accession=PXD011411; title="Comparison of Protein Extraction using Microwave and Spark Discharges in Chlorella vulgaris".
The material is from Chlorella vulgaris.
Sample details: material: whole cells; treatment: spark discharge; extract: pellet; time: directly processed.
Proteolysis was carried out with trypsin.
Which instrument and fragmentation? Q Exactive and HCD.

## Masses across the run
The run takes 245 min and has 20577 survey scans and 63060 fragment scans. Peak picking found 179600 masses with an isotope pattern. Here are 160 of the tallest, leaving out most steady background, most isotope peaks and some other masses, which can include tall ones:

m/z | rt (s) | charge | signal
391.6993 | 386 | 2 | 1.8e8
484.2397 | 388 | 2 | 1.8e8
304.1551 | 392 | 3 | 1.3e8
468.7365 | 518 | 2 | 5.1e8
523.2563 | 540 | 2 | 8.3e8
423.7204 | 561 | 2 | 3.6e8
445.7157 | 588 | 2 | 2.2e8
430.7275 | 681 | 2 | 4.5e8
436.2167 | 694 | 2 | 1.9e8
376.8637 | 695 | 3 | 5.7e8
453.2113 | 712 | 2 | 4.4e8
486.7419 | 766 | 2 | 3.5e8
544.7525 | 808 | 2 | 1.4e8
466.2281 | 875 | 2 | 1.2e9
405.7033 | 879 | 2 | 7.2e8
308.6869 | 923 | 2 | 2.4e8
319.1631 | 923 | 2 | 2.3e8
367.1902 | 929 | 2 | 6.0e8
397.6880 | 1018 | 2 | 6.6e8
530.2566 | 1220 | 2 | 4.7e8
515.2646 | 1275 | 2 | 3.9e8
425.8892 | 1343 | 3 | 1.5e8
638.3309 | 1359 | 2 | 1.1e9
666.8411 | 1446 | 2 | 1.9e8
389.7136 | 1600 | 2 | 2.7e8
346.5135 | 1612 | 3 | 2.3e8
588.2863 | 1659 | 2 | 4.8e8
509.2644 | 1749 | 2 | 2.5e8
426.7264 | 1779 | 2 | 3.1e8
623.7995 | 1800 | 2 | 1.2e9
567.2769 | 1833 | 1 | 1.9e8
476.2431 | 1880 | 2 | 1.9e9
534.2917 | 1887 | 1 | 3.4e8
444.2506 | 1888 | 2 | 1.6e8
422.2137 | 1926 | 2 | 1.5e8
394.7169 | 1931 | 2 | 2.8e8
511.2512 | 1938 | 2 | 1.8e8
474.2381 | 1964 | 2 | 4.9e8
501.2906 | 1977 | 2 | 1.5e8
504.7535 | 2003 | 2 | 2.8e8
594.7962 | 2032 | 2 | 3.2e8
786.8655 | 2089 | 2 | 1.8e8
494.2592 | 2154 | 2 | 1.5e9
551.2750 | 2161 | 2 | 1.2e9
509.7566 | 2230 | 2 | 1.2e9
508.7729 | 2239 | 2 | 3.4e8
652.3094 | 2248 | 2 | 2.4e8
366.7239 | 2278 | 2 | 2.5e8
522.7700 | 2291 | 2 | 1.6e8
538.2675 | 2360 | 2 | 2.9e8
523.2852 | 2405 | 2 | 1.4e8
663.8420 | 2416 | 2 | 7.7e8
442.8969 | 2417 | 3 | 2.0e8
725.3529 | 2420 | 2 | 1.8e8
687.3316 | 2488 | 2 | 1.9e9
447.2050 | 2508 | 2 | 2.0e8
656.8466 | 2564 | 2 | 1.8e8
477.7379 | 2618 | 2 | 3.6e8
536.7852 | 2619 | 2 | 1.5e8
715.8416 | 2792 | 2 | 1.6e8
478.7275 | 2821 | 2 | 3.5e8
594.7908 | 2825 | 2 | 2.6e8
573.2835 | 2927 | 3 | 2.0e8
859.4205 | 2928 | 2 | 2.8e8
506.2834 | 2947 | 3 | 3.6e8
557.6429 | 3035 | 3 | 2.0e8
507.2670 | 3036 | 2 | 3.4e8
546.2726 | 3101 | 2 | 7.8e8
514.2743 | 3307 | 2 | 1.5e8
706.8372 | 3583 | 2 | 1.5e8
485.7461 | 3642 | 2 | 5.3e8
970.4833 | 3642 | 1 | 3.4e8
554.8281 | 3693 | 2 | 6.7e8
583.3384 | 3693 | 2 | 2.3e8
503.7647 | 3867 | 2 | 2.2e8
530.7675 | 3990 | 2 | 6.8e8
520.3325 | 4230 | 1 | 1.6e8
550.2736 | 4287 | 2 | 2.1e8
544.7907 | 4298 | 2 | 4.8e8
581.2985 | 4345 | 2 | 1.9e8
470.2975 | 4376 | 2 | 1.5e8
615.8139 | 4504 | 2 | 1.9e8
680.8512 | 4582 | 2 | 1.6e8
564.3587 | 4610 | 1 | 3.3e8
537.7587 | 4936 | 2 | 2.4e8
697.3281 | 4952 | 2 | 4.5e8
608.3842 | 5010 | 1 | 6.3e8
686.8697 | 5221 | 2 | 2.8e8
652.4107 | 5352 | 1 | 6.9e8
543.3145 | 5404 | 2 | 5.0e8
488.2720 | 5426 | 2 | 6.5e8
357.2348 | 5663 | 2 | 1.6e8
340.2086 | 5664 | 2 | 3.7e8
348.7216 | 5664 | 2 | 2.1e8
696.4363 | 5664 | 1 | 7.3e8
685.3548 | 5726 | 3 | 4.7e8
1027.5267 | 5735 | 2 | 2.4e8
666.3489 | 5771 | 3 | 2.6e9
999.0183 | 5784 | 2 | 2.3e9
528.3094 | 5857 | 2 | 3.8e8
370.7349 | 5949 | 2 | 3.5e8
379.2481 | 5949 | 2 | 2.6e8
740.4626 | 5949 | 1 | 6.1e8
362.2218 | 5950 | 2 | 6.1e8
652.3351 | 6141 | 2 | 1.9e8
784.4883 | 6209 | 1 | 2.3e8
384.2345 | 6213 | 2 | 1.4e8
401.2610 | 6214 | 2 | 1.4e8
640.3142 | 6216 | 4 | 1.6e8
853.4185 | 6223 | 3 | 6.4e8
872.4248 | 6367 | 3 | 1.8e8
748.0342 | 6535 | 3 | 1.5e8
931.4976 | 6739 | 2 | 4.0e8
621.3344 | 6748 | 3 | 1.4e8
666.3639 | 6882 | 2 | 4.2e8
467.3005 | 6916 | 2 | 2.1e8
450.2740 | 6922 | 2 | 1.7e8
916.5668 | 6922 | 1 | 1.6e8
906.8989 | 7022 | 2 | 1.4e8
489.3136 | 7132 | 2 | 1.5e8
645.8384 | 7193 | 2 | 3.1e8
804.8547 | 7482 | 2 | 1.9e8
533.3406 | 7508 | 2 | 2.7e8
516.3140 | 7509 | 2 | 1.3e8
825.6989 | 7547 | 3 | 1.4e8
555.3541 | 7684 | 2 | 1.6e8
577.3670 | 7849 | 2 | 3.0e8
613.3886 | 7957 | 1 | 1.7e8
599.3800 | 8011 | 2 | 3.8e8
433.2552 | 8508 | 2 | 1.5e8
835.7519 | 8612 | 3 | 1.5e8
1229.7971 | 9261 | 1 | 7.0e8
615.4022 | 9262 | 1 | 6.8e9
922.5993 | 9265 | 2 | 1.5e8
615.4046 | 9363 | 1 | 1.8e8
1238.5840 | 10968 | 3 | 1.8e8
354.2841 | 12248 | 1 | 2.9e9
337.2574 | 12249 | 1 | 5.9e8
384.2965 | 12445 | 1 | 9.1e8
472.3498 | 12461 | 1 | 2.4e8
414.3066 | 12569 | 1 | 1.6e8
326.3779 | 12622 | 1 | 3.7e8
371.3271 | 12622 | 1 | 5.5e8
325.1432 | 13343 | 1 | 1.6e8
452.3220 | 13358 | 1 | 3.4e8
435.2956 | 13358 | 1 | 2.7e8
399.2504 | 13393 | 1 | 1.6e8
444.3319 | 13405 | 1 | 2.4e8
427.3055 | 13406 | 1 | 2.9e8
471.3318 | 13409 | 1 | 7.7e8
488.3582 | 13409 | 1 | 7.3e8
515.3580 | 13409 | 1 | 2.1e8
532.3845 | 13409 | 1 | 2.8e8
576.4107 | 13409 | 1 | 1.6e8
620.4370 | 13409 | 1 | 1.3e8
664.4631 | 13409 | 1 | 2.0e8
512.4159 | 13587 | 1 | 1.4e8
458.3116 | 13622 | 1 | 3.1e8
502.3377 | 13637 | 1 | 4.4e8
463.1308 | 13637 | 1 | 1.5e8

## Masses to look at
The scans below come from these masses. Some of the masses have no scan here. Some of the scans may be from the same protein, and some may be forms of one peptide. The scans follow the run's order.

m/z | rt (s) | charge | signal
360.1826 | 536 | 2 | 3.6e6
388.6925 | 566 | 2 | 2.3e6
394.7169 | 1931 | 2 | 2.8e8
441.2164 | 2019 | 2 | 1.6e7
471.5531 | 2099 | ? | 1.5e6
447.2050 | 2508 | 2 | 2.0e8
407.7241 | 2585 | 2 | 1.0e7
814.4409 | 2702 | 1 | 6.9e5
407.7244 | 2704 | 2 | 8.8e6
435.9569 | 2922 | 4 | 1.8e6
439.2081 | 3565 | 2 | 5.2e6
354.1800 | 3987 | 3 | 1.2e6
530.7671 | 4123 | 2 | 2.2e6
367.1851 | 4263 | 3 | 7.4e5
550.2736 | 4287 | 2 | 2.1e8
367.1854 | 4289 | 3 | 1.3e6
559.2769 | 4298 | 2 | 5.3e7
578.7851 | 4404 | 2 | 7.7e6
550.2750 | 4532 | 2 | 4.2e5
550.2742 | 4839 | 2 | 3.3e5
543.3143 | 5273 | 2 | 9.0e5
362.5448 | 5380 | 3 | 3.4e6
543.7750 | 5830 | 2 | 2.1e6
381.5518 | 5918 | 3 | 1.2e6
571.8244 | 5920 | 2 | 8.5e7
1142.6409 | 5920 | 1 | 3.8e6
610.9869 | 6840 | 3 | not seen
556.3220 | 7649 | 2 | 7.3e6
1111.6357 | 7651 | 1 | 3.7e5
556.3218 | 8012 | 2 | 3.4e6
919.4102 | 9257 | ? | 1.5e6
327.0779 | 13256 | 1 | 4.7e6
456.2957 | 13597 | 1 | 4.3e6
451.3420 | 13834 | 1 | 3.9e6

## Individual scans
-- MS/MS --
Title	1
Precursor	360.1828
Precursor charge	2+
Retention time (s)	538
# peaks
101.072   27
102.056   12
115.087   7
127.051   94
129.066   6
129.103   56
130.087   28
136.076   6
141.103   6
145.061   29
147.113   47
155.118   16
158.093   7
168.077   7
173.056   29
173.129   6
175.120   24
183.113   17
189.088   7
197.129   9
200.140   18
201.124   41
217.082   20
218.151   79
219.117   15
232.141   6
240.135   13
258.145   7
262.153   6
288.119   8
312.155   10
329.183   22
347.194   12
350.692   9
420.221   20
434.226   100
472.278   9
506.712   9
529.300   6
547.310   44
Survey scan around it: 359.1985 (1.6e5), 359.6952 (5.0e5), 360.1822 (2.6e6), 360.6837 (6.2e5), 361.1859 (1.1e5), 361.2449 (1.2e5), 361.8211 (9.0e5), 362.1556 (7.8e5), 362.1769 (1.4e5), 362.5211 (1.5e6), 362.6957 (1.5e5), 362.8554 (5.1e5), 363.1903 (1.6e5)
Proposed sequence: GDLSEAK
Assignment confidence: 99%
Peak annotations: y1 (147.113) | y2 (218.151) | y3 (347.194) | y4 (434.226) | y5 (547.310) | b2 (173.056) | y1-H2O (129.103) | y1-NH3 (130.087) | y2-H2O (200.140) | y2-NH3 (201.124) | y3-H2O (329.183) | y5-H2O (529.300) | a2 (145.061) | a3 (258.145) | internal SE-CO (189.088) | internal SE (217.082) | internal SEA (288.119) | imm. E (102.056)

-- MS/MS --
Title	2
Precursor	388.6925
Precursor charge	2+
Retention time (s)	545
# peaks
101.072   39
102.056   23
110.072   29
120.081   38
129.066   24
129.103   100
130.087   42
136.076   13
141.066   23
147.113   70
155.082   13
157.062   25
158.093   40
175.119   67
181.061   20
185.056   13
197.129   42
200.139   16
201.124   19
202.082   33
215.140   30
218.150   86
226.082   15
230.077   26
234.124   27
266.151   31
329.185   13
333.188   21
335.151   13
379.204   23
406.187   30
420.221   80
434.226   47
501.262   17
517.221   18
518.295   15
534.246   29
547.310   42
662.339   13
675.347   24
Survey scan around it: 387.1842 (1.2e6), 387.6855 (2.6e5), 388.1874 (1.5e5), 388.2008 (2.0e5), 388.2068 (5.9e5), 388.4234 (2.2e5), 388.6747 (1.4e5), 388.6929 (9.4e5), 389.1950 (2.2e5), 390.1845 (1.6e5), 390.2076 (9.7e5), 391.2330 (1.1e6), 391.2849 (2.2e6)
Against scan 1, this peptide measures about 57.02 Da heavier. The peaks in common include scan 1's y1, y2, y4 and y5. Moved by the same mass: scan 1's b2 to 230.077.
Proposed sequence: [Carbamidomethyl]-GDLSEAK
Assignment confidence: 85%
Peak annotations: y1 (147.113) | y2 (218.150) | y4 (434.226) | y5 (547.310) | y6 (662.339) | b2 (230.077) | y1-H2O (129.103) | y1-NH3 (130.087) | y2-H2O (200.139) | y2-NH3 (201.124) | y3-H2O (329.185) | a2 (202.082) | imm. E (102.056)

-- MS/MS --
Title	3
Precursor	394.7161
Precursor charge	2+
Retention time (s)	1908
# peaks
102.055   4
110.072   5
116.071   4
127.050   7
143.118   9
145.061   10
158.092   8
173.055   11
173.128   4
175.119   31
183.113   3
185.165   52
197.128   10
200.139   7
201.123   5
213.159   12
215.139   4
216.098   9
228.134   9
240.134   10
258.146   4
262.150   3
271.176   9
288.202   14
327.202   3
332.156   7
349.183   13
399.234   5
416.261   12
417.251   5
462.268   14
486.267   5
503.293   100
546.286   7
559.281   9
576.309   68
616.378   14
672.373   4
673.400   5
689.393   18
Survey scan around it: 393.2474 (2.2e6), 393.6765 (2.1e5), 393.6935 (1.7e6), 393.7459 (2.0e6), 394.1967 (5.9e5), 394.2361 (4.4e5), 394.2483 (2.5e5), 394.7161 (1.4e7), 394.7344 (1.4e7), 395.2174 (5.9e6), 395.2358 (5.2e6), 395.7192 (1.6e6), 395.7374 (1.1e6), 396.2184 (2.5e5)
Proposed sequence: DGLSQIR
Assignment confidence: 99%
Peak annotations: y1 (175.119) | y2 (288.202) | y3 (416.261) | y4 (503.293) | y5 (616.378) | y6 (673.400) | b2 (173.055) | y1-NH3 (158.092) | y2-NH3 (271.176) | y3-NH3 (399.234) | y4-NH3 (486.267) | a2 (145.061) | a3 (258.146) | internal LS-CO (173.128) | internal LS-H2O (183.113) | internal LS (201.123) | internal SQ (216.098)
Probable co-eluting peptide: VLNLSSR, 2+, precursor 394.73. Ions: b2 (213.159) | y2 (262.150) | b3 (327.202) | y3 (349.183) | y4 (462.268) | y5 (576.309) | y6 (689.393)

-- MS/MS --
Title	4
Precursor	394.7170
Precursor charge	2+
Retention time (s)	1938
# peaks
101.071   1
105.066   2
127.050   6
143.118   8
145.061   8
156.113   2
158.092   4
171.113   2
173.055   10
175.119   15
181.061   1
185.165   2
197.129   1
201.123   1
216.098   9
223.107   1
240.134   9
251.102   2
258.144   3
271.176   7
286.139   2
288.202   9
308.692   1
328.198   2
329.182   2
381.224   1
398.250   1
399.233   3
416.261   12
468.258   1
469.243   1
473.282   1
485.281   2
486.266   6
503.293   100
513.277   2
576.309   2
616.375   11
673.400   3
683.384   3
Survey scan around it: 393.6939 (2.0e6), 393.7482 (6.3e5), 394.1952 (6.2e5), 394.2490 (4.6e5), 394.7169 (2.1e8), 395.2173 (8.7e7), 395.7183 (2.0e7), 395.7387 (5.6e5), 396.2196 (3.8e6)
The same precursor as scan 3. Shared peaks include that scan's b2, y1, y2, y3, y4, y5 and y6.
Proposed sequence: DGLSQIR
Assignment confidence: 99%
Peak annotations: y1 (175.119) | y2 (288.202) | y3 (416.261) | y4 (503.293) | y5 (616.375) | y5(2+) (308.692) | y6 (673.400) | b2 (173.055) | b3 (286.139) | y1-NH3 (158.092) | y2-NH3 (271.176) | y3-H2O (398.250) | y3-NH3 (399.233) | y4-H2O (485.281) | y4-NH3 (486.266) | y6-H2O(2+) (328.198) | a2 (145.061) | a3 (258.144) | internal GL-CO (143.118) | internal GL (171.113) | internal LS (201.123) | internal SQ (216.098) | internal LSQ (329.182) | imm. Q (101.071)

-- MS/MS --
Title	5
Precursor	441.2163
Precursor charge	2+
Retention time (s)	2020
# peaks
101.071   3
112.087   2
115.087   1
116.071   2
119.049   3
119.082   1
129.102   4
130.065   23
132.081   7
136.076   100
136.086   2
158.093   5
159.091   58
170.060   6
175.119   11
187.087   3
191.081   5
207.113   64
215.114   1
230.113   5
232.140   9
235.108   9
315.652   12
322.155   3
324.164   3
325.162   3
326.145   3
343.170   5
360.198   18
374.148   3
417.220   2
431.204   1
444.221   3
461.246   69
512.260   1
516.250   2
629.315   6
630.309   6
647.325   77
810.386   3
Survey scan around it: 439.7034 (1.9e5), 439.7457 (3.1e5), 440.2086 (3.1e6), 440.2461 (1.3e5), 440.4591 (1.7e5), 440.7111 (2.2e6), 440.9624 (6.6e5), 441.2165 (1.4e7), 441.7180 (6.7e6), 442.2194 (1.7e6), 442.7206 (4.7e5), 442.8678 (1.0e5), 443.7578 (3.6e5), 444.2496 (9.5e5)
Proposed sequence: AYWTQGR
Assignment confidence: 98%
Peak annotations: y1 (175.119) | y2 (232.140) | y3 (360.198) | y4 (461.246) | y5 (647.325) | y5(2+) (324.164) | y6 (810.386) | b2 (235.108) | y1-NH3 (158.093) | y2-NH3 (215.114) | y3-NH3 (343.170) | y4-NH3 (444.221) | y5-H2O (629.315) | y5-NH3(2+) (315.652) | a2 (207.113) | internal TQ (230.113) | imm. Q (101.071) | imm. R-NH3 (112.087) | imm. Y (136.076) | imm. W (159.091)

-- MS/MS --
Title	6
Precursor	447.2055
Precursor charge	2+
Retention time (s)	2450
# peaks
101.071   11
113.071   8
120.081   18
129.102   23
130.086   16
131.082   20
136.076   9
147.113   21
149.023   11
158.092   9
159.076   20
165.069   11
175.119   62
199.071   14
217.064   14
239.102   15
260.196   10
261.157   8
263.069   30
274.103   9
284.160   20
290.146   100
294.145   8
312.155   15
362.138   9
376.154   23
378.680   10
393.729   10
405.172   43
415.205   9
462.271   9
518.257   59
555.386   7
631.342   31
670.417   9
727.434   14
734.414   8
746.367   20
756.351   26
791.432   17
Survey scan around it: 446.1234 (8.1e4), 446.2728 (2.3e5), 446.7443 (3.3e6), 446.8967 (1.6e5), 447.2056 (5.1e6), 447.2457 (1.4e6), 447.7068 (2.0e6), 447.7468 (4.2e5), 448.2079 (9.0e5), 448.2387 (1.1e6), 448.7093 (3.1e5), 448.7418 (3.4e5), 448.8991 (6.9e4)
Proposed sequence: M[Oxidation]DLIDDR
Assignment confidence: 99%
Peak annotations: y1 (175.119) | y2 (290.146) | y3 (405.172) | y4 (518.257) | y5 (631.342) | y6 (746.367) | b2 (263.069) | b3 (376.154) | y1-NH3 (158.092) | b2-CH4SO (199.071) | b3-CH4SO (312.155) | parent-CH4SO(2+) (415.205)

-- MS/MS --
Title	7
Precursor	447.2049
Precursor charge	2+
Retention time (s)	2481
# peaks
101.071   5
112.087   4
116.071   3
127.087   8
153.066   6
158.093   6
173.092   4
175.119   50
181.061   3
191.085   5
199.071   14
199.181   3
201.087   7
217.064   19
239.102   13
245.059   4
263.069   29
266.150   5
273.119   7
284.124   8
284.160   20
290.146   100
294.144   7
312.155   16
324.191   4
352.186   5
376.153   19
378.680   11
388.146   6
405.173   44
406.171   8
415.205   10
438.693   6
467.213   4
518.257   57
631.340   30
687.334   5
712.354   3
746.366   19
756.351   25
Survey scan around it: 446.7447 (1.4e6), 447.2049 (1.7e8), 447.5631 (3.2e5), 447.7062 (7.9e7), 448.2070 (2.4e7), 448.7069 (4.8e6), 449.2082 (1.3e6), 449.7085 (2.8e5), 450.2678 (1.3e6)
Same precursor as scan 6. Recurring here: scan 6's b2, b3, y1, y2, y3, y4, y5 and y6.
Proposed sequence: M[Oxidation]DLIDDR
Assignment confidence: 99%
Peak annotations: y1 (175.119) | y2 (290.146) | y3 (405.173) | y4 (518.257) | y5 (631.340) | y6 (746.366) | b2 (263.069) | b3 (376.153) | y1-NH3 (158.093) | y2-NH3 (273.119) | y3-NH3 (388.146) | b2-CH4SO (199.071) | b2-H2O (245.059) | b3-CH4SO (312.155) | parent-CH4SO(2+) (415.205) | parent-NH3(2+) (438.693) | imm. R-NH3 (112.087)

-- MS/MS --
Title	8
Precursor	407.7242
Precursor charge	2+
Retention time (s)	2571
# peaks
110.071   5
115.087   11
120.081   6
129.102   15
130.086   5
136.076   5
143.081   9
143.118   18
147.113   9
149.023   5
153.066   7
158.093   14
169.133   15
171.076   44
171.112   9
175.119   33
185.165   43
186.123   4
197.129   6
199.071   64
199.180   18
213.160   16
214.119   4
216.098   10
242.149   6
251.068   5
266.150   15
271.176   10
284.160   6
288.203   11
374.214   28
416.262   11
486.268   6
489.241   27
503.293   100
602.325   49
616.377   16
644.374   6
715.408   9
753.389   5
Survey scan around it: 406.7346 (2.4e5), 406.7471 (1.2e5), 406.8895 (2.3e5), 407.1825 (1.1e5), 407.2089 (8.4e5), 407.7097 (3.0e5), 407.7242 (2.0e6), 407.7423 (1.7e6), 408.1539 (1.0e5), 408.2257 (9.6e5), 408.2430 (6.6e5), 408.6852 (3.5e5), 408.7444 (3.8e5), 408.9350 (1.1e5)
Compared with scan 4, this peptide measures about 26.01 Da heavier. The peaks in common include that scan's y1, y2, y3, y4 and y5. Shifted by that mass: that scan's b2 to 199.071.
Proposed sequence: [Delta:H(2)C(2)]-DGLSQIR
Assignment confidence: 85%
Peak annotations: y1 (175.119) | y2 (288.203) | y3 (416.262) | y4 (503.293) | y5 (616.377) | b2 (199.071) | y1-NH3 (158.093) | y2-NH3 (271.176) | y4-NH3 (486.268) | a2 (171.076) | a3 (284.160) | internal GL-CO (143.118) | internal GL (171.112) | internal SQ (216.098) | internal QI (242.149)

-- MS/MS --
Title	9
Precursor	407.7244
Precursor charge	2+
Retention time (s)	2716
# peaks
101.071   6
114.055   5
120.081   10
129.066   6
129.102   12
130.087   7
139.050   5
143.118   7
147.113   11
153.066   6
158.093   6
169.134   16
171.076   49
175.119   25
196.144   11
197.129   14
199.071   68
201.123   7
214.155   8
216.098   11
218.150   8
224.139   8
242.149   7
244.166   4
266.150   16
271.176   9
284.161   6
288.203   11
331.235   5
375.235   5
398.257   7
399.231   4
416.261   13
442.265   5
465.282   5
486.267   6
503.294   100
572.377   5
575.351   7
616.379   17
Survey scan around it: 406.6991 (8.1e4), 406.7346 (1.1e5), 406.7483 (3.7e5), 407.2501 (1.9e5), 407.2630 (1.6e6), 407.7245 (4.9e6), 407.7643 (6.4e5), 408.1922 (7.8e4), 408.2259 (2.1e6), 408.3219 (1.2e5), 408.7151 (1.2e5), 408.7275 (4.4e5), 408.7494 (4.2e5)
Same precursor as scan 8, but 2 min later. Shared peaks include scan 8's b2, y1, y2, y3, y4 and y5.
Proposed sequence: [Delta:H(2)C(2)]-DGLSQIR
Assignment confidence: 90%
Peak annotations: y1 (175.119) | y2 (288.203) | y3 (416.261) | y4 (503.294) | y5 (616.379) | b2 (199.071) | y1-NH3 (158.093) | y2-NH3 (271.176) | y3-NH3 (399.231) | y4-NH3 (486.267) | a1 (114.055) | a2 (171.076) | a3 (284.161) | internal LS (201.123) | internal QI-CO (214.155) | internal SQ (216.098) | internal QI (242.149) | internal LSQI (442.265) | imm. Q (101.071)

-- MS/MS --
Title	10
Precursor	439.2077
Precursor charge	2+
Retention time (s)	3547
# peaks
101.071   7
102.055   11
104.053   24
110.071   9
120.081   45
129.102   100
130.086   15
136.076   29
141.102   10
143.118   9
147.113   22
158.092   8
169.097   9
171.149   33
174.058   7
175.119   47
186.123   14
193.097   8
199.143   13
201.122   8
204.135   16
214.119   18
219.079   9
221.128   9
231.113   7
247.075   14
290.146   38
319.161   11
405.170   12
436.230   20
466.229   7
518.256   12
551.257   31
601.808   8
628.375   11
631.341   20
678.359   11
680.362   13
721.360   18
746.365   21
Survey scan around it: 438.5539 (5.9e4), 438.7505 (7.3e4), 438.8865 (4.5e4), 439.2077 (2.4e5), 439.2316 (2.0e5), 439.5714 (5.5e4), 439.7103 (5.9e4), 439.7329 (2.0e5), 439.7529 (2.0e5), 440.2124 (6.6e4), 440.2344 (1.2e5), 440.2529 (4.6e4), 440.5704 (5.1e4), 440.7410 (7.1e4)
Relative to scan 7, this peptide measures about 15.99 Da lighter. The peaks in common include scan 7's y1, y2, y3, y4, y5 and y6. Moved by the same mass: scan 7's b2 to 247.075.
Proposed sequence: MDLIDDR
Assignment confidence: 99%
Peak annotations: y1 (175.119) | y2 (290.146) | y3 (405.170) | y4 (518.256) | y5 (631.341) | y6 (746.365) | b2 (247.075) | y1-NH3 (158.092) | a2 (219.079) | imm. M (104.053)

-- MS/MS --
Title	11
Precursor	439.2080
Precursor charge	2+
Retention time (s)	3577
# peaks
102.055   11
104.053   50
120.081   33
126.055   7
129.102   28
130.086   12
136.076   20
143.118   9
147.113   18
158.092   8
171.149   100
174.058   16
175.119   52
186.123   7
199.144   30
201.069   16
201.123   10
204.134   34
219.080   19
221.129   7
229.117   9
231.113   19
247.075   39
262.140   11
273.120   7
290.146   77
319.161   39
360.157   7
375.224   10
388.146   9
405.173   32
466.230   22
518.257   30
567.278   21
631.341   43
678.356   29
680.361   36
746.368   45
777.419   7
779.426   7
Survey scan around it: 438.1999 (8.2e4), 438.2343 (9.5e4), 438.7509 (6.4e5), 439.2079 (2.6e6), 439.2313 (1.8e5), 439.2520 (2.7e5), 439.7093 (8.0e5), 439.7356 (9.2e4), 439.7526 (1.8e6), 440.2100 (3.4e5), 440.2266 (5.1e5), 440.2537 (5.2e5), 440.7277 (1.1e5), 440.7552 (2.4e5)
Same precursor as scan 10. The peaks in common include scan 10's b2, y1, y2, y3, y4, y5 and y6.
Proposed sequence: MDLIDDR
Assignment confidence: 99%
Peak annotations: y1 (175.119) | y2 (290.146) | y3 (405.173) | y4 (518.257) | y5 (631.341) | y6 (746.368) | b2 (247.075) | b3 (360.157) | y1-NH3 (158.092) | y2-NH3 (273.120) | y3-NH3 (388.146) | a2 (219.080) | internal DL-CO (201.123) | internal DL (229.117) | imm. M (104.053)

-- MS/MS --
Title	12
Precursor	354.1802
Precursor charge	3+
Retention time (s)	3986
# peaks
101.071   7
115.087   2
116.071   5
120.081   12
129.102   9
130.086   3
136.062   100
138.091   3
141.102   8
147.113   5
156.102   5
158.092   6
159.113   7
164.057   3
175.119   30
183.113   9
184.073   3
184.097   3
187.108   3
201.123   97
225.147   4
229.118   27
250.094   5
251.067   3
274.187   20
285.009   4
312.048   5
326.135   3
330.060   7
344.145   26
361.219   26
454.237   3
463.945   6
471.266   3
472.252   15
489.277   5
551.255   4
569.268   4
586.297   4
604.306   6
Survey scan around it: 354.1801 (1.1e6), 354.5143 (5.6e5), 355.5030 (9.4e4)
Proposed sequence: DLDLDQSVR
Assignment confidence: 99%
Peak annotations: y1 (175.119) | y2 (274.187) | y3 (361.219) | y4 (489.277) | y5 (604.306) | b2 (229.118) | b3 (344.145) | y1-NH3 (158.092) | y4-H2O (471.266) | y4-NH3 (472.252) | y5-H2O (586.297) | b3-H2O (326.135) | a2 (201.123) | internal SV-CO (159.113) | internal SV (187.108) | imm. Q (101.071)

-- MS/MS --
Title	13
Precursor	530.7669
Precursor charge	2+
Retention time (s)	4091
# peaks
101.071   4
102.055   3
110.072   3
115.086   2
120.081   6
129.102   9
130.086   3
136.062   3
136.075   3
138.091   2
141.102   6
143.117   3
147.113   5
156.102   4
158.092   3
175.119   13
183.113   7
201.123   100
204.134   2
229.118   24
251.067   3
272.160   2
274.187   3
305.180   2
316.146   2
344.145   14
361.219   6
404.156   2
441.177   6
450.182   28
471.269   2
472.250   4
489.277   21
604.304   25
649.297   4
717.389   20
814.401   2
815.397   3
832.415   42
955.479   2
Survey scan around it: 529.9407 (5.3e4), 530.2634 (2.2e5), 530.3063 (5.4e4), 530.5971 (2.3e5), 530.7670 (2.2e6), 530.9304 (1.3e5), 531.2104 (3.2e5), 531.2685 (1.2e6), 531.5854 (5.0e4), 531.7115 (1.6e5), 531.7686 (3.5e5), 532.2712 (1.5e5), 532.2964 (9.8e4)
The same neutral mass as scan 12, at another charge, but 2 min later. The peaks in common include scan 12's b2, b3, y1, y2, y3, y4 and y5.
Proposed sequence: DLDLDQSVR
Assignment confidence: 99%
Peak annotations: y1 (175.119) | y2 (274.187) | y3 (361.219) | y4 (489.277) | y5 (604.304) | y6 (717.389) | y7 (832.415) | b2 (229.118) | b3 (344.145) | y1-NH3 (158.092) | y4-H2O (471.269) | y4-NH3 (472.250) | y7-H2O (814.401) | a2 (201.123) | a3 (316.146) | imm. Q (101.071)

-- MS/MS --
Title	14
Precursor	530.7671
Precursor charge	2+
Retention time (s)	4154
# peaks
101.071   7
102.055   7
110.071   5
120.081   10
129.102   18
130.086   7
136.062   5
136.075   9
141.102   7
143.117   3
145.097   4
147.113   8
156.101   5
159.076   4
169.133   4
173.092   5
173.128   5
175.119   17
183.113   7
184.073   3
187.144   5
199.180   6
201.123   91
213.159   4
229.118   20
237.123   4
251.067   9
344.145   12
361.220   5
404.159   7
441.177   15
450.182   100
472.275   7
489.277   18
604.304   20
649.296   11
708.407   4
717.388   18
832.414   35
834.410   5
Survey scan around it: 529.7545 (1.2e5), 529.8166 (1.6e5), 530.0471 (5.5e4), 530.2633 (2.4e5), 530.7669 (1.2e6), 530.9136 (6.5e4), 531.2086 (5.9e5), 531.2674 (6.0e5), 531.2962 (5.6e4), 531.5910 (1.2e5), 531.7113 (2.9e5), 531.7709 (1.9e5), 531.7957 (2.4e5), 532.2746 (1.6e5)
Same precursor as scan 13. The peaks in common include that scan's b2, b3, y1, y3, y4, y5, y6 and y7.
Proposed sequence: DLDLDQSVR
Assignment confidence: 99%
Peak annotations: y1 (175.119) | y3 (361.220) | y4 (489.277) | y5 (604.304) | y6 (717.388) | y7 (832.414) | b2 (229.118) | b3 (344.145) | a2 (201.123) | imm. Q (101.071)

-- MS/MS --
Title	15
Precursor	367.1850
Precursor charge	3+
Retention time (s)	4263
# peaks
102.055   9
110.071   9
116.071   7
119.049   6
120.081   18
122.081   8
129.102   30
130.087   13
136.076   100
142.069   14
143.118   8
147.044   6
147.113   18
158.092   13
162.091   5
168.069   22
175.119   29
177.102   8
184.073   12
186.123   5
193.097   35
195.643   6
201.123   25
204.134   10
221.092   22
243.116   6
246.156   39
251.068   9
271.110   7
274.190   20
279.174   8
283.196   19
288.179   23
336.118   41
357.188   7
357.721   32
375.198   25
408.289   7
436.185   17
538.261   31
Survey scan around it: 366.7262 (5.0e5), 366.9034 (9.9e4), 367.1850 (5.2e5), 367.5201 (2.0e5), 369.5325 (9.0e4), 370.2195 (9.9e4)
Proposed sequence: GYDIIYEAR
Assignment confidence: 99%
Peak annotations: y1 (175.119) | y2 (246.156) | y3 (375.198) | y4 (538.261) | b2 (221.092) | b3 (336.118) | y1-NH3 (158.092) | y3-H2O (357.188) | a2 (193.097) | imm. E (102.055) | imm. Y (136.076)

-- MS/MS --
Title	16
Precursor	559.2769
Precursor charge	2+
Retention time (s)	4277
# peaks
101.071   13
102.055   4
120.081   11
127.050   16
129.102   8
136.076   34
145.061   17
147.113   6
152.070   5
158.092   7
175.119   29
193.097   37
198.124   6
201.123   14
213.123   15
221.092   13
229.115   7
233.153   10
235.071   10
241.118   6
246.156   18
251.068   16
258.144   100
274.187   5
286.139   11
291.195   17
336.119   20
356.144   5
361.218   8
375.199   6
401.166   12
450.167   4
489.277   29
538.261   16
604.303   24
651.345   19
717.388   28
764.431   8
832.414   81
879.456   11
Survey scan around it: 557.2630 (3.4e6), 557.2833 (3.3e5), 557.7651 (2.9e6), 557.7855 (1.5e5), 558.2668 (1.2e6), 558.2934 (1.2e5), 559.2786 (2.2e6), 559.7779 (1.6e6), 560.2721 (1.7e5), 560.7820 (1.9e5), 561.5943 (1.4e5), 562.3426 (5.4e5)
Against scan 14, this peptide measures about 57.02 Da heavier. Shared peaks include scan 14's y1, y3, y4, y5, y6 and y7. Shifted by that mass: that scan's b2 to 286.139, b3 to 401.166.
Proposed sequence: [Carbamidomethyl]-DLDLDQSVR
Assignment confidence: 65%
Other possibilities: D[Carbamidomethyl]LDLDQSVR, probability 5%
Peak annotations under the best match: y1 (175.119) | y2 (274.187) | y3 (361.218) | y4 (489.277) | y5 (604.303) | y6 (717.388) | y7 (832.414) | b2 (286.139) | b3 (401.166) | y1-NH3 (158.092) | a1 (145.061) | a2 (258.144) | imm. Q (101.071)

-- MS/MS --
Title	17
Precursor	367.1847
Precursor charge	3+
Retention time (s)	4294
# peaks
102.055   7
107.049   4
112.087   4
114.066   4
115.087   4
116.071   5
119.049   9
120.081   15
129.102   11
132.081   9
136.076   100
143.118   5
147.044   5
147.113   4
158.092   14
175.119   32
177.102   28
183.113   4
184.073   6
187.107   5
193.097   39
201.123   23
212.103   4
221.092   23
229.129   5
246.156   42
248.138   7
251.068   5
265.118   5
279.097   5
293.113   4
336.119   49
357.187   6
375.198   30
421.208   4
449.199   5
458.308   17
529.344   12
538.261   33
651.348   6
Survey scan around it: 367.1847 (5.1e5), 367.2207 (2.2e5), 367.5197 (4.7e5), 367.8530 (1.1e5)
Same precursor as scan 15. Shared peaks include scan 15's b2, b3, y1, y2, y3 and y4.
Proposed sequence: GYDIIYEAR
Assignment confidence: 99%
Peak annotations: y1 (175.119) | y2 (246.156) | y3 (375.198) | y4 (538.261) | y5 (651.348) | b2 (221.092) | b3 (336.119) | b4 (449.199) | y1-NH3 (158.092) | y2-NH3 (229.129) | y3-H2O (357.187) | a2 (193.097) | a4 (421.208) | internal YE-CO (265.118) | internal YD (279.097) | internal YE (293.113) | imm. E (102.055) | imm. R-NH3 (112.087) | imm. Y (136.076)

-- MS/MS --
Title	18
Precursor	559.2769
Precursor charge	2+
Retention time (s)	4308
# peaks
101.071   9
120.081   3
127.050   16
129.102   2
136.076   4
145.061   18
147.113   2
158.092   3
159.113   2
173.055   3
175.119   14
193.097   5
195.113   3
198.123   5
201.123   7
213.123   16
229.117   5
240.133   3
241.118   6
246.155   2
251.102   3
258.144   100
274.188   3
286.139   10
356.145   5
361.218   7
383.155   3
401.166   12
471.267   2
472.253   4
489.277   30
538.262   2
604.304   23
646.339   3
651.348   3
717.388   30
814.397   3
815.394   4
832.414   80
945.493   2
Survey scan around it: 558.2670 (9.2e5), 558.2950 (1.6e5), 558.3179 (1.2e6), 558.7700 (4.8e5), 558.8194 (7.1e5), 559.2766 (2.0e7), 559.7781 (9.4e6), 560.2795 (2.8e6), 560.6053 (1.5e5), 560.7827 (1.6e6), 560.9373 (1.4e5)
Against scan 14, this peptide measures about 57.02 Da heavier. Recurring here: scan 14's y1, y3, y4, y5, y6 and y7. Shifted by that mass: that scan's b2 to 286.139, b3 to 401.166.
Proposed sequence: [Carbamidomethyl]-DLDLDQSVR
Assignment confidence: 70%
Other possibilities: D[Carbamidomethyl]LDLDQSVR, probability 15%
Peak annotations under the best match: y1 (175.119) | y2 (274.188) | y3 (361.218) | y4 (489.277) | y5 (604.304) | y6 (717.388) | y7 (832.414) | y8 (945.493) | b1 (173.055) | b2 (286.139) | b3 (401.166) | y1-NH3 (158.092) | y4-H2O (471.267) | y4-NH3 (472.253) | y7-H2O (814.397) | y7-NH3 (815.394) | b3-H2O (383.155) | a1 (145.061) | a2 (258.144) | internal LD-CO (201.123) | internal LD (229.117) | imm. Q (101.071)

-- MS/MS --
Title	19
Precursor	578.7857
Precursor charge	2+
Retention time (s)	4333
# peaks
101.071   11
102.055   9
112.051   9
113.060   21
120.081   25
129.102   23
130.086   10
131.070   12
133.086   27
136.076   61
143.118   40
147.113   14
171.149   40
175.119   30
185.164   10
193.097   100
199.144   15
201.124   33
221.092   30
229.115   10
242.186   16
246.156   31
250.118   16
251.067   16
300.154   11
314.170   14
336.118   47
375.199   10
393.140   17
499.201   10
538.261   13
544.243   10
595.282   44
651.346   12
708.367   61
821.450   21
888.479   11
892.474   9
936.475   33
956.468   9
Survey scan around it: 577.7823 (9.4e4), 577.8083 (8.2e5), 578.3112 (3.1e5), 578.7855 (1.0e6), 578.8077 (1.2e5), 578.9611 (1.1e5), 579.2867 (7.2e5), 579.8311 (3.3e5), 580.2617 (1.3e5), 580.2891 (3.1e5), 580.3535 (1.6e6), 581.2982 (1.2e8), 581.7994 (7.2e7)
Proposed sequence: GYDIIYE[Carbamidomethyl]AR
Assignment confidence: 45%
Peak annotations: y1 (175.119) | y2 (246.156) | y4 (595.282) | y5 (708.367) | y6 (821.450) | y7 (936.475) | b2 (221.092) | b3 (336.118) | a2 (193.097) | imm. Y (136.076)

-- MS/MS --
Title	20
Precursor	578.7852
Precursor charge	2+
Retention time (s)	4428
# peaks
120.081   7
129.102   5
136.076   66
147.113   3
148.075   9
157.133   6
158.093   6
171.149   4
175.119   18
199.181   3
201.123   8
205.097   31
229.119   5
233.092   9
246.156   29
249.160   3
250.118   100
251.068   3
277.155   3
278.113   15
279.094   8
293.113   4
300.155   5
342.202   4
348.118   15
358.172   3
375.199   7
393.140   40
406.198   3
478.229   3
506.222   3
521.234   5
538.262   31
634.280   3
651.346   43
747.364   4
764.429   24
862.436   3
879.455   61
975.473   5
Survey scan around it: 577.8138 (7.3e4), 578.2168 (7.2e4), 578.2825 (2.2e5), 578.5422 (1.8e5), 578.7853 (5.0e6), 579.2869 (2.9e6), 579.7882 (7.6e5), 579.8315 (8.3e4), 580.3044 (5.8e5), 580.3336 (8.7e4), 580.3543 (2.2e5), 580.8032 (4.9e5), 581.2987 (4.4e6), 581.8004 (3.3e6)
Relative to scan 15, the neutral mass is about 57.02 Da heavier. The peaks in common include scan 15's y1, y2, y3 and y4. Moved by the same mass: that scan's b2 to 278.113, b3 to 393.140.
Proposed sequence: [Carbamidomethyl]-GYDIIYEAR
Assignment confidence: 70%
Peak annotations: y1 (175.119) | y2 (246.156) | y3 (375.199) | y4 (538.262) | y5 (651.346) | y6 (764.429) | y7 (879.455) | b2 (278.113) | b3 (393.140) | b4 (506.222) | y1-NH3 (158.093) | y3-NH3 (358.172) | y4-NH3 (521.234) | y7-NH3 (862.436) | a2 (250.118) | a4 (478.229) | internal DI-CO (201.123) | internal DI (229.119) | internal IY-CO (249.160) | internal IY (277.155) | internal YE (293.113) | internal DII (342.202) | internal IYE (406.198) | imm. Y (136.076)

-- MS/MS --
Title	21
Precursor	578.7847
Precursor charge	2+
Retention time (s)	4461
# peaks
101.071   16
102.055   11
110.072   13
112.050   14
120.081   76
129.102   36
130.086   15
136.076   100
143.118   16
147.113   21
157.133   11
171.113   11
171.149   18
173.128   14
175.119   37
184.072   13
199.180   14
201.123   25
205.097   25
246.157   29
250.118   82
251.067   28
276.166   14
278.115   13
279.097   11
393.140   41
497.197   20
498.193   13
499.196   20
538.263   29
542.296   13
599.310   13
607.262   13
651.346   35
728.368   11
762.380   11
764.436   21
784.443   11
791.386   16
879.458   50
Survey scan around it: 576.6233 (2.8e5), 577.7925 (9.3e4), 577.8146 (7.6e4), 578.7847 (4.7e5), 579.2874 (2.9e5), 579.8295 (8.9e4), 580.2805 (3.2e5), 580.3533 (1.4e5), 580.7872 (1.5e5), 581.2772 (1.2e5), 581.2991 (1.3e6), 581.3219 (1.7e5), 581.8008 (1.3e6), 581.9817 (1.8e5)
Compared with scan 15, the neutral mass is about 57.02 Da heavier. The peaks in common include that scan's y1, y2 and y4. Moved by the same mass: scan 15's b2 to 278.115, b3 to 393.140.
Proposed sequence: [Carbamidomethyl]-GYDIIYEAR
Assignment confidence: 70%
Peak annotations: y1 (175.119) | y2 (246.157) | y4 (538.263) | y5 (651.346) | y6 (764.436) | y7 (879.458) | b2 (278.115) | b3 (393.140) | a2 (250.118) | internal YD (279.097) | imm. E (102.055) | imm. Y (136.076)

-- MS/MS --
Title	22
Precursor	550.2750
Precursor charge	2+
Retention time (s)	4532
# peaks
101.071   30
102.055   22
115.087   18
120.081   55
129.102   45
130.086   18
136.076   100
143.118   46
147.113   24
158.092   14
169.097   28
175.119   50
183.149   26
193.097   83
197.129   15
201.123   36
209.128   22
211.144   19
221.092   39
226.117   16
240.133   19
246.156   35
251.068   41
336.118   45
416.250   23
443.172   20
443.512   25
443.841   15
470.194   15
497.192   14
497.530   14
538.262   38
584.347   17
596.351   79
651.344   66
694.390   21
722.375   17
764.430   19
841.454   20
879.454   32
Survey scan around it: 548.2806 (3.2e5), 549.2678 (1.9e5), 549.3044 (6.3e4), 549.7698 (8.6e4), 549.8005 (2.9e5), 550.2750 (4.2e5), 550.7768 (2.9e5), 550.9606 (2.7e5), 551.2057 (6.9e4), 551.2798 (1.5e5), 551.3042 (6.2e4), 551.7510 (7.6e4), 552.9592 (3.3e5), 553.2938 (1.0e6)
The same neutral mass as scan 15, at another charge, but 4 min later. Recurring here: that scan's b2, b3, y1, y2 and y4.
Proposed sequence: GYDIIYEAR
Assignment confidence: 99%
Peak annotations: y1 (175.119) | y2 (246.156) | y4 (538.262) | y5 (651.344) | y6 (764.430) | y7 (879.454) | b2 (221.092) | b3 (336.118) | y1-NH3 (158.092) | a2 (193.097) | imm. E (102.055) | imm. Y (136.076)

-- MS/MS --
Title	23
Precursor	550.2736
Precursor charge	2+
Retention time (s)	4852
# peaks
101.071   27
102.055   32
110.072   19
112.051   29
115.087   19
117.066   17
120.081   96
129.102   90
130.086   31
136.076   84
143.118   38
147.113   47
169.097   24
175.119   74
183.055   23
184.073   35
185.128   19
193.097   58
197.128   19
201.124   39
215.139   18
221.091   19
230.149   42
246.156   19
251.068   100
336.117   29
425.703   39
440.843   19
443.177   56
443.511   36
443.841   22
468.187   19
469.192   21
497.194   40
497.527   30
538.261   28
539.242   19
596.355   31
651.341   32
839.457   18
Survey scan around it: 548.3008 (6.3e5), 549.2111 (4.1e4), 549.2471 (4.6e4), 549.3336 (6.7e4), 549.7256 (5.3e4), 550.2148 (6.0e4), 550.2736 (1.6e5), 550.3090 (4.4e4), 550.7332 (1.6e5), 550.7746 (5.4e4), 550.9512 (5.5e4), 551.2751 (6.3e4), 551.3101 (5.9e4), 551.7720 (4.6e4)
Same neutral mass as scan 17, at another charge, but 9 min later. The peaks in common include scan 17's b2, b3, y1, y2, y4 and y5.
Proposed sequence: GYDIIYEAR
Assignment confidence: 99%
Peak annotations: y1 (175.119) | y2 (246.156) | y4 (538.261) | y5 (651.341) | b2 (221.091) | b3 (336.117) | a2 (193.097) | imm. E (102.055) | imm. Y (136.076)

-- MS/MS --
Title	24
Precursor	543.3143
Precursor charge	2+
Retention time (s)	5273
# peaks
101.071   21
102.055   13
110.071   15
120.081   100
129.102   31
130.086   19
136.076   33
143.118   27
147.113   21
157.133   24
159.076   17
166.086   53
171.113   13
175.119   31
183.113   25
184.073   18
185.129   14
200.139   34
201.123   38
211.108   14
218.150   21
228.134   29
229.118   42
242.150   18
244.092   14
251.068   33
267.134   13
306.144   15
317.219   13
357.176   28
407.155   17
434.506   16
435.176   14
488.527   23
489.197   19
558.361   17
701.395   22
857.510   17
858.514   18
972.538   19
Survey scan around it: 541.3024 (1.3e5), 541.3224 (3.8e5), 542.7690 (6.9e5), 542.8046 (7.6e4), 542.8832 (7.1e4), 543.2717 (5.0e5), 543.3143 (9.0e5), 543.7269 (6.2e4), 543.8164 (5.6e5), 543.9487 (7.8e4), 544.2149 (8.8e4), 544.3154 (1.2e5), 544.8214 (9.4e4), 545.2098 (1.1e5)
Proposed sequence: IDADLAGLVAK
Assignment confidence: 99%
Peak annotations: y1 (147.113) | y2 (218.150) | y3 (317.219) | y6 (558.361) | y9 (857.510) | y10 (972.538) | b2 (229.118) | y1-H2O (129.102) | y1-NH3 (130.086) | y2-H2O (200.139) | b2-H2O (211.108) | a2 (201.123) | internal LAG (242.150) | internal DLAG (357.176) | y9 iso1 (858.514)

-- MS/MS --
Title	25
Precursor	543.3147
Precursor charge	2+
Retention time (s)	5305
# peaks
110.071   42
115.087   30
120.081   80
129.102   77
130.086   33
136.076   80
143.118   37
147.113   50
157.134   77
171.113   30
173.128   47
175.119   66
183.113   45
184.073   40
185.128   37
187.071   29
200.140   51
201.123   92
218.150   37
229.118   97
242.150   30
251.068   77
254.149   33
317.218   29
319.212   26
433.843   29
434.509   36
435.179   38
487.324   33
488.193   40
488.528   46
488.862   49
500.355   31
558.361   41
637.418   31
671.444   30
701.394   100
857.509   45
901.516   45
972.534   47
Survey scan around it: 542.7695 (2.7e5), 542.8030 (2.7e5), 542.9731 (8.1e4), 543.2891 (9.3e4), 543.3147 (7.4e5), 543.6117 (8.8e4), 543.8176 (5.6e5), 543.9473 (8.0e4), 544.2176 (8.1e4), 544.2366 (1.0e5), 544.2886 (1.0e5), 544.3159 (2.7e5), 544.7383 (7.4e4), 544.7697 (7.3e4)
The same precursor as scan 24. The peaks in common include that scan's b2, y1, y2, y3, y6, y9 and y10.
Proposed sequence: IDADLAGLVAK
Assignment confidence: 99%
Peak annotations: y1 (147.113) | y2 (218.150) | y3 (317.218) | y5 (487.324) | y6 (558.361) | y7 (671.444) | y9 (857.509) | y10 (972.534) | b2 (229.118) | y1-H2O (129.102) | y1-NH3 (130.086) | y2-H2O (200.140) | a2 (201.123) | internal LAG (242.150)

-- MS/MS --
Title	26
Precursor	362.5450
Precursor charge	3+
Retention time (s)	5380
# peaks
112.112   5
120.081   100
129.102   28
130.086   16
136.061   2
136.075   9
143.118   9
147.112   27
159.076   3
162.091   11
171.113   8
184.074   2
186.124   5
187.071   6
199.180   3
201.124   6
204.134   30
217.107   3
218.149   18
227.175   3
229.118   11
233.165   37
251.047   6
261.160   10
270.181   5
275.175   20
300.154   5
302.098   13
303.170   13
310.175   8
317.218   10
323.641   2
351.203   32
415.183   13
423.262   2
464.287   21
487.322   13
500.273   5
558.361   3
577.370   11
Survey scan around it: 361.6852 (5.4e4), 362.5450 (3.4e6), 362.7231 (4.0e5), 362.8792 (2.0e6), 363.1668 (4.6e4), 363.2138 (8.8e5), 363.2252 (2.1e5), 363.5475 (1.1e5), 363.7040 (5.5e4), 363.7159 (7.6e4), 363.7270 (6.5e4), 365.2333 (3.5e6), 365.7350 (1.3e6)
Same neutral mass as scan 24, in a different charge state, but 2 min later. The peaks in common include that scan's b2, y1, y2, y3 and y6.
Proposed sequence: IDADLAGLVAK
Assignment confidence: 99%
Peak annotations: y1 (147.112) | y2 (218.149) | y3 (317.218) | y5 (487.322) | y6 (558.361) | b2 (229.118) | b3 (300.154) | b4 (415.183) | y1-H2O (129.102) | y1-NH3 (130.086) | a2 (201.124) | internal GLV (270.181) | internal DAD (302.098)

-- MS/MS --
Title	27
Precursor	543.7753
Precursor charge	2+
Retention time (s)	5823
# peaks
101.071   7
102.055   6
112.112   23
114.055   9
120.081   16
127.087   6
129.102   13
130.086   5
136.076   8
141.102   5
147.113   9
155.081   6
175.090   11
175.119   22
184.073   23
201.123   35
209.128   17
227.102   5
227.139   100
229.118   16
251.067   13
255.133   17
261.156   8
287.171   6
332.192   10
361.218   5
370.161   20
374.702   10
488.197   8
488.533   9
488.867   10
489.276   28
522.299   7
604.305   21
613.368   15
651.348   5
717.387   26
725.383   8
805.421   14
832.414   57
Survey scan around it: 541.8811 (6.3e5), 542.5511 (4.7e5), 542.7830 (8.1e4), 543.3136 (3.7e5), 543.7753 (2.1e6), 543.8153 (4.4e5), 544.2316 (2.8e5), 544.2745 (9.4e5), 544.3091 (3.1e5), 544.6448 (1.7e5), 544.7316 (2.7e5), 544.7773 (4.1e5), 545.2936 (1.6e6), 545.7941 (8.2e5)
Compared with scan 14, the neutral mass is about 26.02 Da heavier. Shared peaks include that scan's y1, y3, y4, y5, y6 and y7. Shifted by that mass: scan 14's b2 to 255.133, b3 to 370.161.
Proposed sequence: [Delta:H(2)C(2)]-DLDLDQSVR
Assignment confidence: 80%
Peak annotations: y1 (175.119) | y3 (361.218) | y4 (489.276) | y5 (604.305) | y6 (717.387) | y7 (832.414) | b2 (255.133) | b3 (370.161) | a1 (114.055) | a2 (227.139) | internal LD-CO (201.123) | internal LD (229.118) | imm. Q (101.071)

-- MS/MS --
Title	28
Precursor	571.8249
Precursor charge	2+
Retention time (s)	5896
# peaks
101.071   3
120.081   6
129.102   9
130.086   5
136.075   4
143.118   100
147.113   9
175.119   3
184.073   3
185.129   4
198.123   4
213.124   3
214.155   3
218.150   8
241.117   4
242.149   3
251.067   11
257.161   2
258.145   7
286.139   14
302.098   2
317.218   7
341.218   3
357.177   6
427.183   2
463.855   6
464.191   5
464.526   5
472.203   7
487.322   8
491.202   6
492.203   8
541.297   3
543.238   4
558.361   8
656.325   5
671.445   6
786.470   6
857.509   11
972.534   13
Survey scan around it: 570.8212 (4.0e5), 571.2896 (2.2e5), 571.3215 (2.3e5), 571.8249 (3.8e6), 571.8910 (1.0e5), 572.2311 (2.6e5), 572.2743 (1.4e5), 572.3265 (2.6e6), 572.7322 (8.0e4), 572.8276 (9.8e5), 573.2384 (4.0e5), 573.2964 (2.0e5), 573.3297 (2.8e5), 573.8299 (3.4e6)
Relative to scan 25, the neutral mass is about 57.02 Da heavier. Shared peaks include scan 25's y1, y2, y3, y5, y6, y7, y9 and y10. Shifted by that mass: scan 25's b2 to 286.139.
Proposed sequence: [Carbamidomethyl]-IDADLAGLVAK
Assignment confidence: 85%
Peak annotations: y1 (147.113) | y2 (218.150) | y3 (317.218) | y5 (487.322) | y6 (558.361) | y7 (671.445) | y8 (786.470) | y9 (857.509) | y10 (972.534) | b2 (286.139) | b3 (357.177) | b4 (472.203) | b6 (656.325) | y1-H2O (129.102) | y1-NH3 (130.086) | a1 (143.118) | a2 (258.145) | internal LA (185.129) | internal LAG (242.149) | internal DAD (302.098) | internal AGLV (341.218)

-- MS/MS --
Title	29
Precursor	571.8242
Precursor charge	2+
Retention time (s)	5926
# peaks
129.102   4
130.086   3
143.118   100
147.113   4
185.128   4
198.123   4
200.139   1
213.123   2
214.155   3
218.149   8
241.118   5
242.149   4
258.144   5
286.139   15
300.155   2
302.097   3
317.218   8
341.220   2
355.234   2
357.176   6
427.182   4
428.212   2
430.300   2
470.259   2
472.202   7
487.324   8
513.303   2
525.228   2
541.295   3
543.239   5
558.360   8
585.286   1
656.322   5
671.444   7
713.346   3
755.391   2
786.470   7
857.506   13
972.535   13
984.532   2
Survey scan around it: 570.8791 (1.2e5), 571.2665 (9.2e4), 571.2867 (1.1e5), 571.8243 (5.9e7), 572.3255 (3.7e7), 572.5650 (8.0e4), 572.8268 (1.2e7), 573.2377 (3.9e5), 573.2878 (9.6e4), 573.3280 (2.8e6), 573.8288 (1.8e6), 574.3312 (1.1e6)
Same precursor as scan 28. The peaks in common include scan 28's y2, y3, y5, y6, y7, y8, y9 and y10.
Proposed sequence: [Carbamidomethyl]-IDADLAGLVAK
Assignment confidence: 85%
Peak annotations: y1 (147.113) | y2 (218.149) | y3 (317.218) | y4 (430.300) | y5 (487.324) | y6 (558.360) | y7 (671.444) | y8 (786.470) | y9 (857.506) | y10 (972.535) | b2 (286.139) | b3 (357.176) | b4 (472.202) | b5 (585.286) | b6 (656.322) | b7 (713.346) | y1-H2O (129.102) | y1-NH3 (130.086) | y2-H2O (200.139) | a1 (143.118) | a2 (258.144) | internal LA (185.128) | internal LAG (242.149) | internal ADL (300.155) | internal DAD (302.097) | internal AGLV (341.220) | internal LAGL (355.234)

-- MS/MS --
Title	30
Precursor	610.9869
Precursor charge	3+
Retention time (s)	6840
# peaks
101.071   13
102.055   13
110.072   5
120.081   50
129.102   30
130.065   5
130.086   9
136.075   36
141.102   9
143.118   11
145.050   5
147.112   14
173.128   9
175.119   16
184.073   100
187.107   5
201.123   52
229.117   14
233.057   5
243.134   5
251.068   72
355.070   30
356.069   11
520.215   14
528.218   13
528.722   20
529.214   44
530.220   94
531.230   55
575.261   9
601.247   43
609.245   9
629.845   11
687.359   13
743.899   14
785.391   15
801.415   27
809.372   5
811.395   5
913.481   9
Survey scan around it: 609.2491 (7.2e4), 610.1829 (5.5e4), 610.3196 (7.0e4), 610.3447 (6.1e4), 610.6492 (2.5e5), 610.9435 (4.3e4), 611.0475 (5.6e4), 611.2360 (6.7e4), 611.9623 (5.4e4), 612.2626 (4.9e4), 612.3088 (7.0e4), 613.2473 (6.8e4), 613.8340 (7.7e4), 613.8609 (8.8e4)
Proposed sequence: DLDLDQSVRDGLSQIR as its M+1 isotope
Assignment confidence: 90%
Peak annotations: y1 (175.119) | y11(2+) (629.845) | y12(2+) (687.359) | y13(2+) (743.899) | y14(2+) (801.415) | b2 (229.117) | a2 (201.123) | imm. Q (101.071)

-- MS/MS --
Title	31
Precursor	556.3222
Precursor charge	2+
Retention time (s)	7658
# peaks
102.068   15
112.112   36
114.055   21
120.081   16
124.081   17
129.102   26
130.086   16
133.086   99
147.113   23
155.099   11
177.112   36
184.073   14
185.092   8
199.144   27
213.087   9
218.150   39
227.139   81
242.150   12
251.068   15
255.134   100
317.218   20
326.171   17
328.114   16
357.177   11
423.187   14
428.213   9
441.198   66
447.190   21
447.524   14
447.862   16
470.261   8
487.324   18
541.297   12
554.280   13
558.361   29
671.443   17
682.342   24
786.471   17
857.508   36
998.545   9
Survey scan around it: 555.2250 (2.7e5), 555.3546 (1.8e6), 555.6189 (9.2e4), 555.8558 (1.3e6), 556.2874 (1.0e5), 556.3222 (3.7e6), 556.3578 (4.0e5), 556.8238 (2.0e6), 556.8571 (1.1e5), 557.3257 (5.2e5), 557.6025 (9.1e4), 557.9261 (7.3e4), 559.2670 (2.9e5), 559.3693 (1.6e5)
Compared with scan 25, the neutral mass is about 26.01 Da heavier. Shared peaks include that scan's y1, y2, y3, y5, y6, y7 and y9. Moved by the same mass: scan 25's b2 to 255.134.
Proposed sequence: [Delta:H(2)C(2)]-IDADLAGLVAK
Assignment confidence: 85%
Peak annotations: y1 (147.113) | y2 (218.150) | y3 (317.218) | y5 (487.324) | y6 (558.361) | y7 (671.443) | y8 (786.471) | y9 (857.508) | b2 (255.134) | b3 (326.171) | b4 (441.198) | b5 (554.280) | b7 (682.342) | y1-H2O (129.102) | y1-NH3 (130.086) | b4-H2O (423.187) | a1 (112.112) | a2 (227.139) | internal LAG (242.150) | internal DLAG (357.177)

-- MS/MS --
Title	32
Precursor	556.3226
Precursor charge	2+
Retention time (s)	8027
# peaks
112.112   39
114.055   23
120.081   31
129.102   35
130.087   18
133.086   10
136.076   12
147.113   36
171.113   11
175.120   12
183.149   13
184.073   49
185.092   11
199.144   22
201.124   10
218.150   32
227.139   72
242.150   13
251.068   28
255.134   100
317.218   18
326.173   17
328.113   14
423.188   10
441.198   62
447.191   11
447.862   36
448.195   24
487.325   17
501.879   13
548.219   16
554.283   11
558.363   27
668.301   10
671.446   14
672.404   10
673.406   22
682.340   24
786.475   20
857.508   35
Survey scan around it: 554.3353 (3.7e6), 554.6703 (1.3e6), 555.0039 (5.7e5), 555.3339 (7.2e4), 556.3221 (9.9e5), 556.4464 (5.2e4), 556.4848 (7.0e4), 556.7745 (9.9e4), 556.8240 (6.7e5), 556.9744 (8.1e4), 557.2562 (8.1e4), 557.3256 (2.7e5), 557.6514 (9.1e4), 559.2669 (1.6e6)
The same precursor as scan 31, but 6 min later. Shared peaks include that scan's y1, y2, y3, y5, y6, y7, y8 and y9.
Proposed sequence: [Delta:H(2)C(2)]-IDADLAGLVAK
Assignment confidence: 90%
Peak annotations: y1 (147.113) | y2 (218.150) | y3 (317.218) | y5 (487.325) | y6 (558.363) | y7 (671.446) | y8 (786.475) | y9 (857.508) | b2 (255.134) | b3 (326.173) | b4 (441.198) | b5 (554.283) | b7 (682.340) | y1-H2O (129.102) | y1-NH3 (130.087) | y2-NH3 (201.124) | b4-H2O (423.188) | a1 (112.112) | a2 (227.139) | internal GL (171.113) | internal LAG (242.150)

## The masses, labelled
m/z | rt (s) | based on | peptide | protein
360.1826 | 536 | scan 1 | GDLSEAK | Uncharacterized protein (A0A9D4TQP5)
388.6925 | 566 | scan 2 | [Carbamidomethyl]-GDLSEAK | Uncharacterized protein (A0A9D4TQP5)
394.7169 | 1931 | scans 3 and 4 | DGLSQIR | Uncharacterized protein (A0A9D4TQP5)
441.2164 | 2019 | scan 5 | AYWTQGR | Uncharacterized protein (A0A9D4TQP5)
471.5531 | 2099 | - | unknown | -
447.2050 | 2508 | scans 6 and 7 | M[Oxidation]DLIDDR | Uncharacterized protein (A0A9D4TQP5)
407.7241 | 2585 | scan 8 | [Delta:H(2)C(2)]-DGLSQIR | Uncharacterized protein (A0A9D4TQP5)
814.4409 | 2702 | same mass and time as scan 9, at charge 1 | [Delta:H(2)C(2)]-DGLSQIR | Uncharacterized protein (A0A9D4TQP5)
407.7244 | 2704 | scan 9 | [Delta:H(2)C(2)]-DGLSQIR | Uncharacterized protein (A0A9D4TQP5)
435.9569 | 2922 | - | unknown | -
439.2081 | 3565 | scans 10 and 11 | MDLIDDR | Uncharacterized protein (A0A9D4TQP5)
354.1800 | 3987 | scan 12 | DLDLDQSVR | Uncharacterized protein (A0A9D4TQP5)
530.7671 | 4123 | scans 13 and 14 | DLDLDQSVR | Uncharacterized protein (A0A9D4TQP5)
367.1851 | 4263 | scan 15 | GYDIIYEAR | Uncharacterized protein (A0A9D4TQP5)
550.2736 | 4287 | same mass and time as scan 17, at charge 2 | GYDIIYEAR | Uncharacterized protein (A0A9D4TQP5)
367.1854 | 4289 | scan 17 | GYDIIYEAR | Uncharacterized protein (A0A9D4TQP5)
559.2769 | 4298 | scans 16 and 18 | [Carbamidomethyl]-DLDLDQSVR (site uncertain) | Uncharacterized protein (A0A9D4TQP5)
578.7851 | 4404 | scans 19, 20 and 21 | [Carbamidomethyl]-GYDIIYEAR (uncertain) | Uncharacterized protein (A0A9D4TQP5), if the peptide is right
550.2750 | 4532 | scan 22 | GYDIIYEAR | Uncharacterized protein (A0A9D4TQP5)
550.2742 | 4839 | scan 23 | GYDIIYEAR | Uncharacterized protein (A0A9D4TQP5)
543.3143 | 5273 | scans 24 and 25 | IDADLAGLVAK | Uncharacterized protein (A0A9D4TQP5)
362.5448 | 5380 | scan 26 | IDADLAGLVAK | Uncharacterized protein (A0A9D4TQP5)
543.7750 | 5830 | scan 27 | [Delta:H(2)C(2)]-DLDLDQSVR (uncertain) | Uncharacterized protein (A0A9D4TQP5), if the peptide is right
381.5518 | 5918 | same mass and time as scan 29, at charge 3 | [Carbamidomethyl]-IDADLAGLVAK | Uncharacterized protein (A0A9D4TQP5)
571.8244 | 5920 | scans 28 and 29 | [Carbamidomethyl]-IDADLAGLVAK | Uncharacterized protein (A0A9D4TQP5)
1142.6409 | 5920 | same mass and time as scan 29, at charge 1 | [Carbamidomethyl]-IDADLAGLVAK | Uncharacterized protein (A0A9D4TQP5)
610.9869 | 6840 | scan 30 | DLDLDQSVRDGLSQIR as its M+1 isotope | Uncharacterized protein (A0A9D4TQP5)
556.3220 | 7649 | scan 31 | [Delta:H(2)C(2)]-IDADLAGLVAK | Uncharacterized protein (A0A9D4TQP5)
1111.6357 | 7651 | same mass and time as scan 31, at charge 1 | [Delta:H(2)C(2)]-IDADLAGLVAK | Uncharacterized protein (A0A9D4TQP5)
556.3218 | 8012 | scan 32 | [Delta:H(2)C(2)]-IDADLAGLVAK | Uncharacterized protein (A0A9D4TQP5)
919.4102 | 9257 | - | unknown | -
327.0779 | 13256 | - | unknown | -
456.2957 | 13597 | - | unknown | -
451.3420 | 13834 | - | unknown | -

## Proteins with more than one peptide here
- Scans 1, 2, 3, 4, 5, 6, 7, 8, 9, 10, 11, 12, 13, 14, 15, 17, 18, 22, 23, 24, 25, 26, 28, 29, 30, 31 and 32: 8 peptides of Uncharacterized protein (D9Q98_010584, A0A9D4TQP5). These scans cover residues 62-68, 74-105 and 115-132 of its 206 residues. Scans 16, 19, 20, 21 and 27 may belong here too.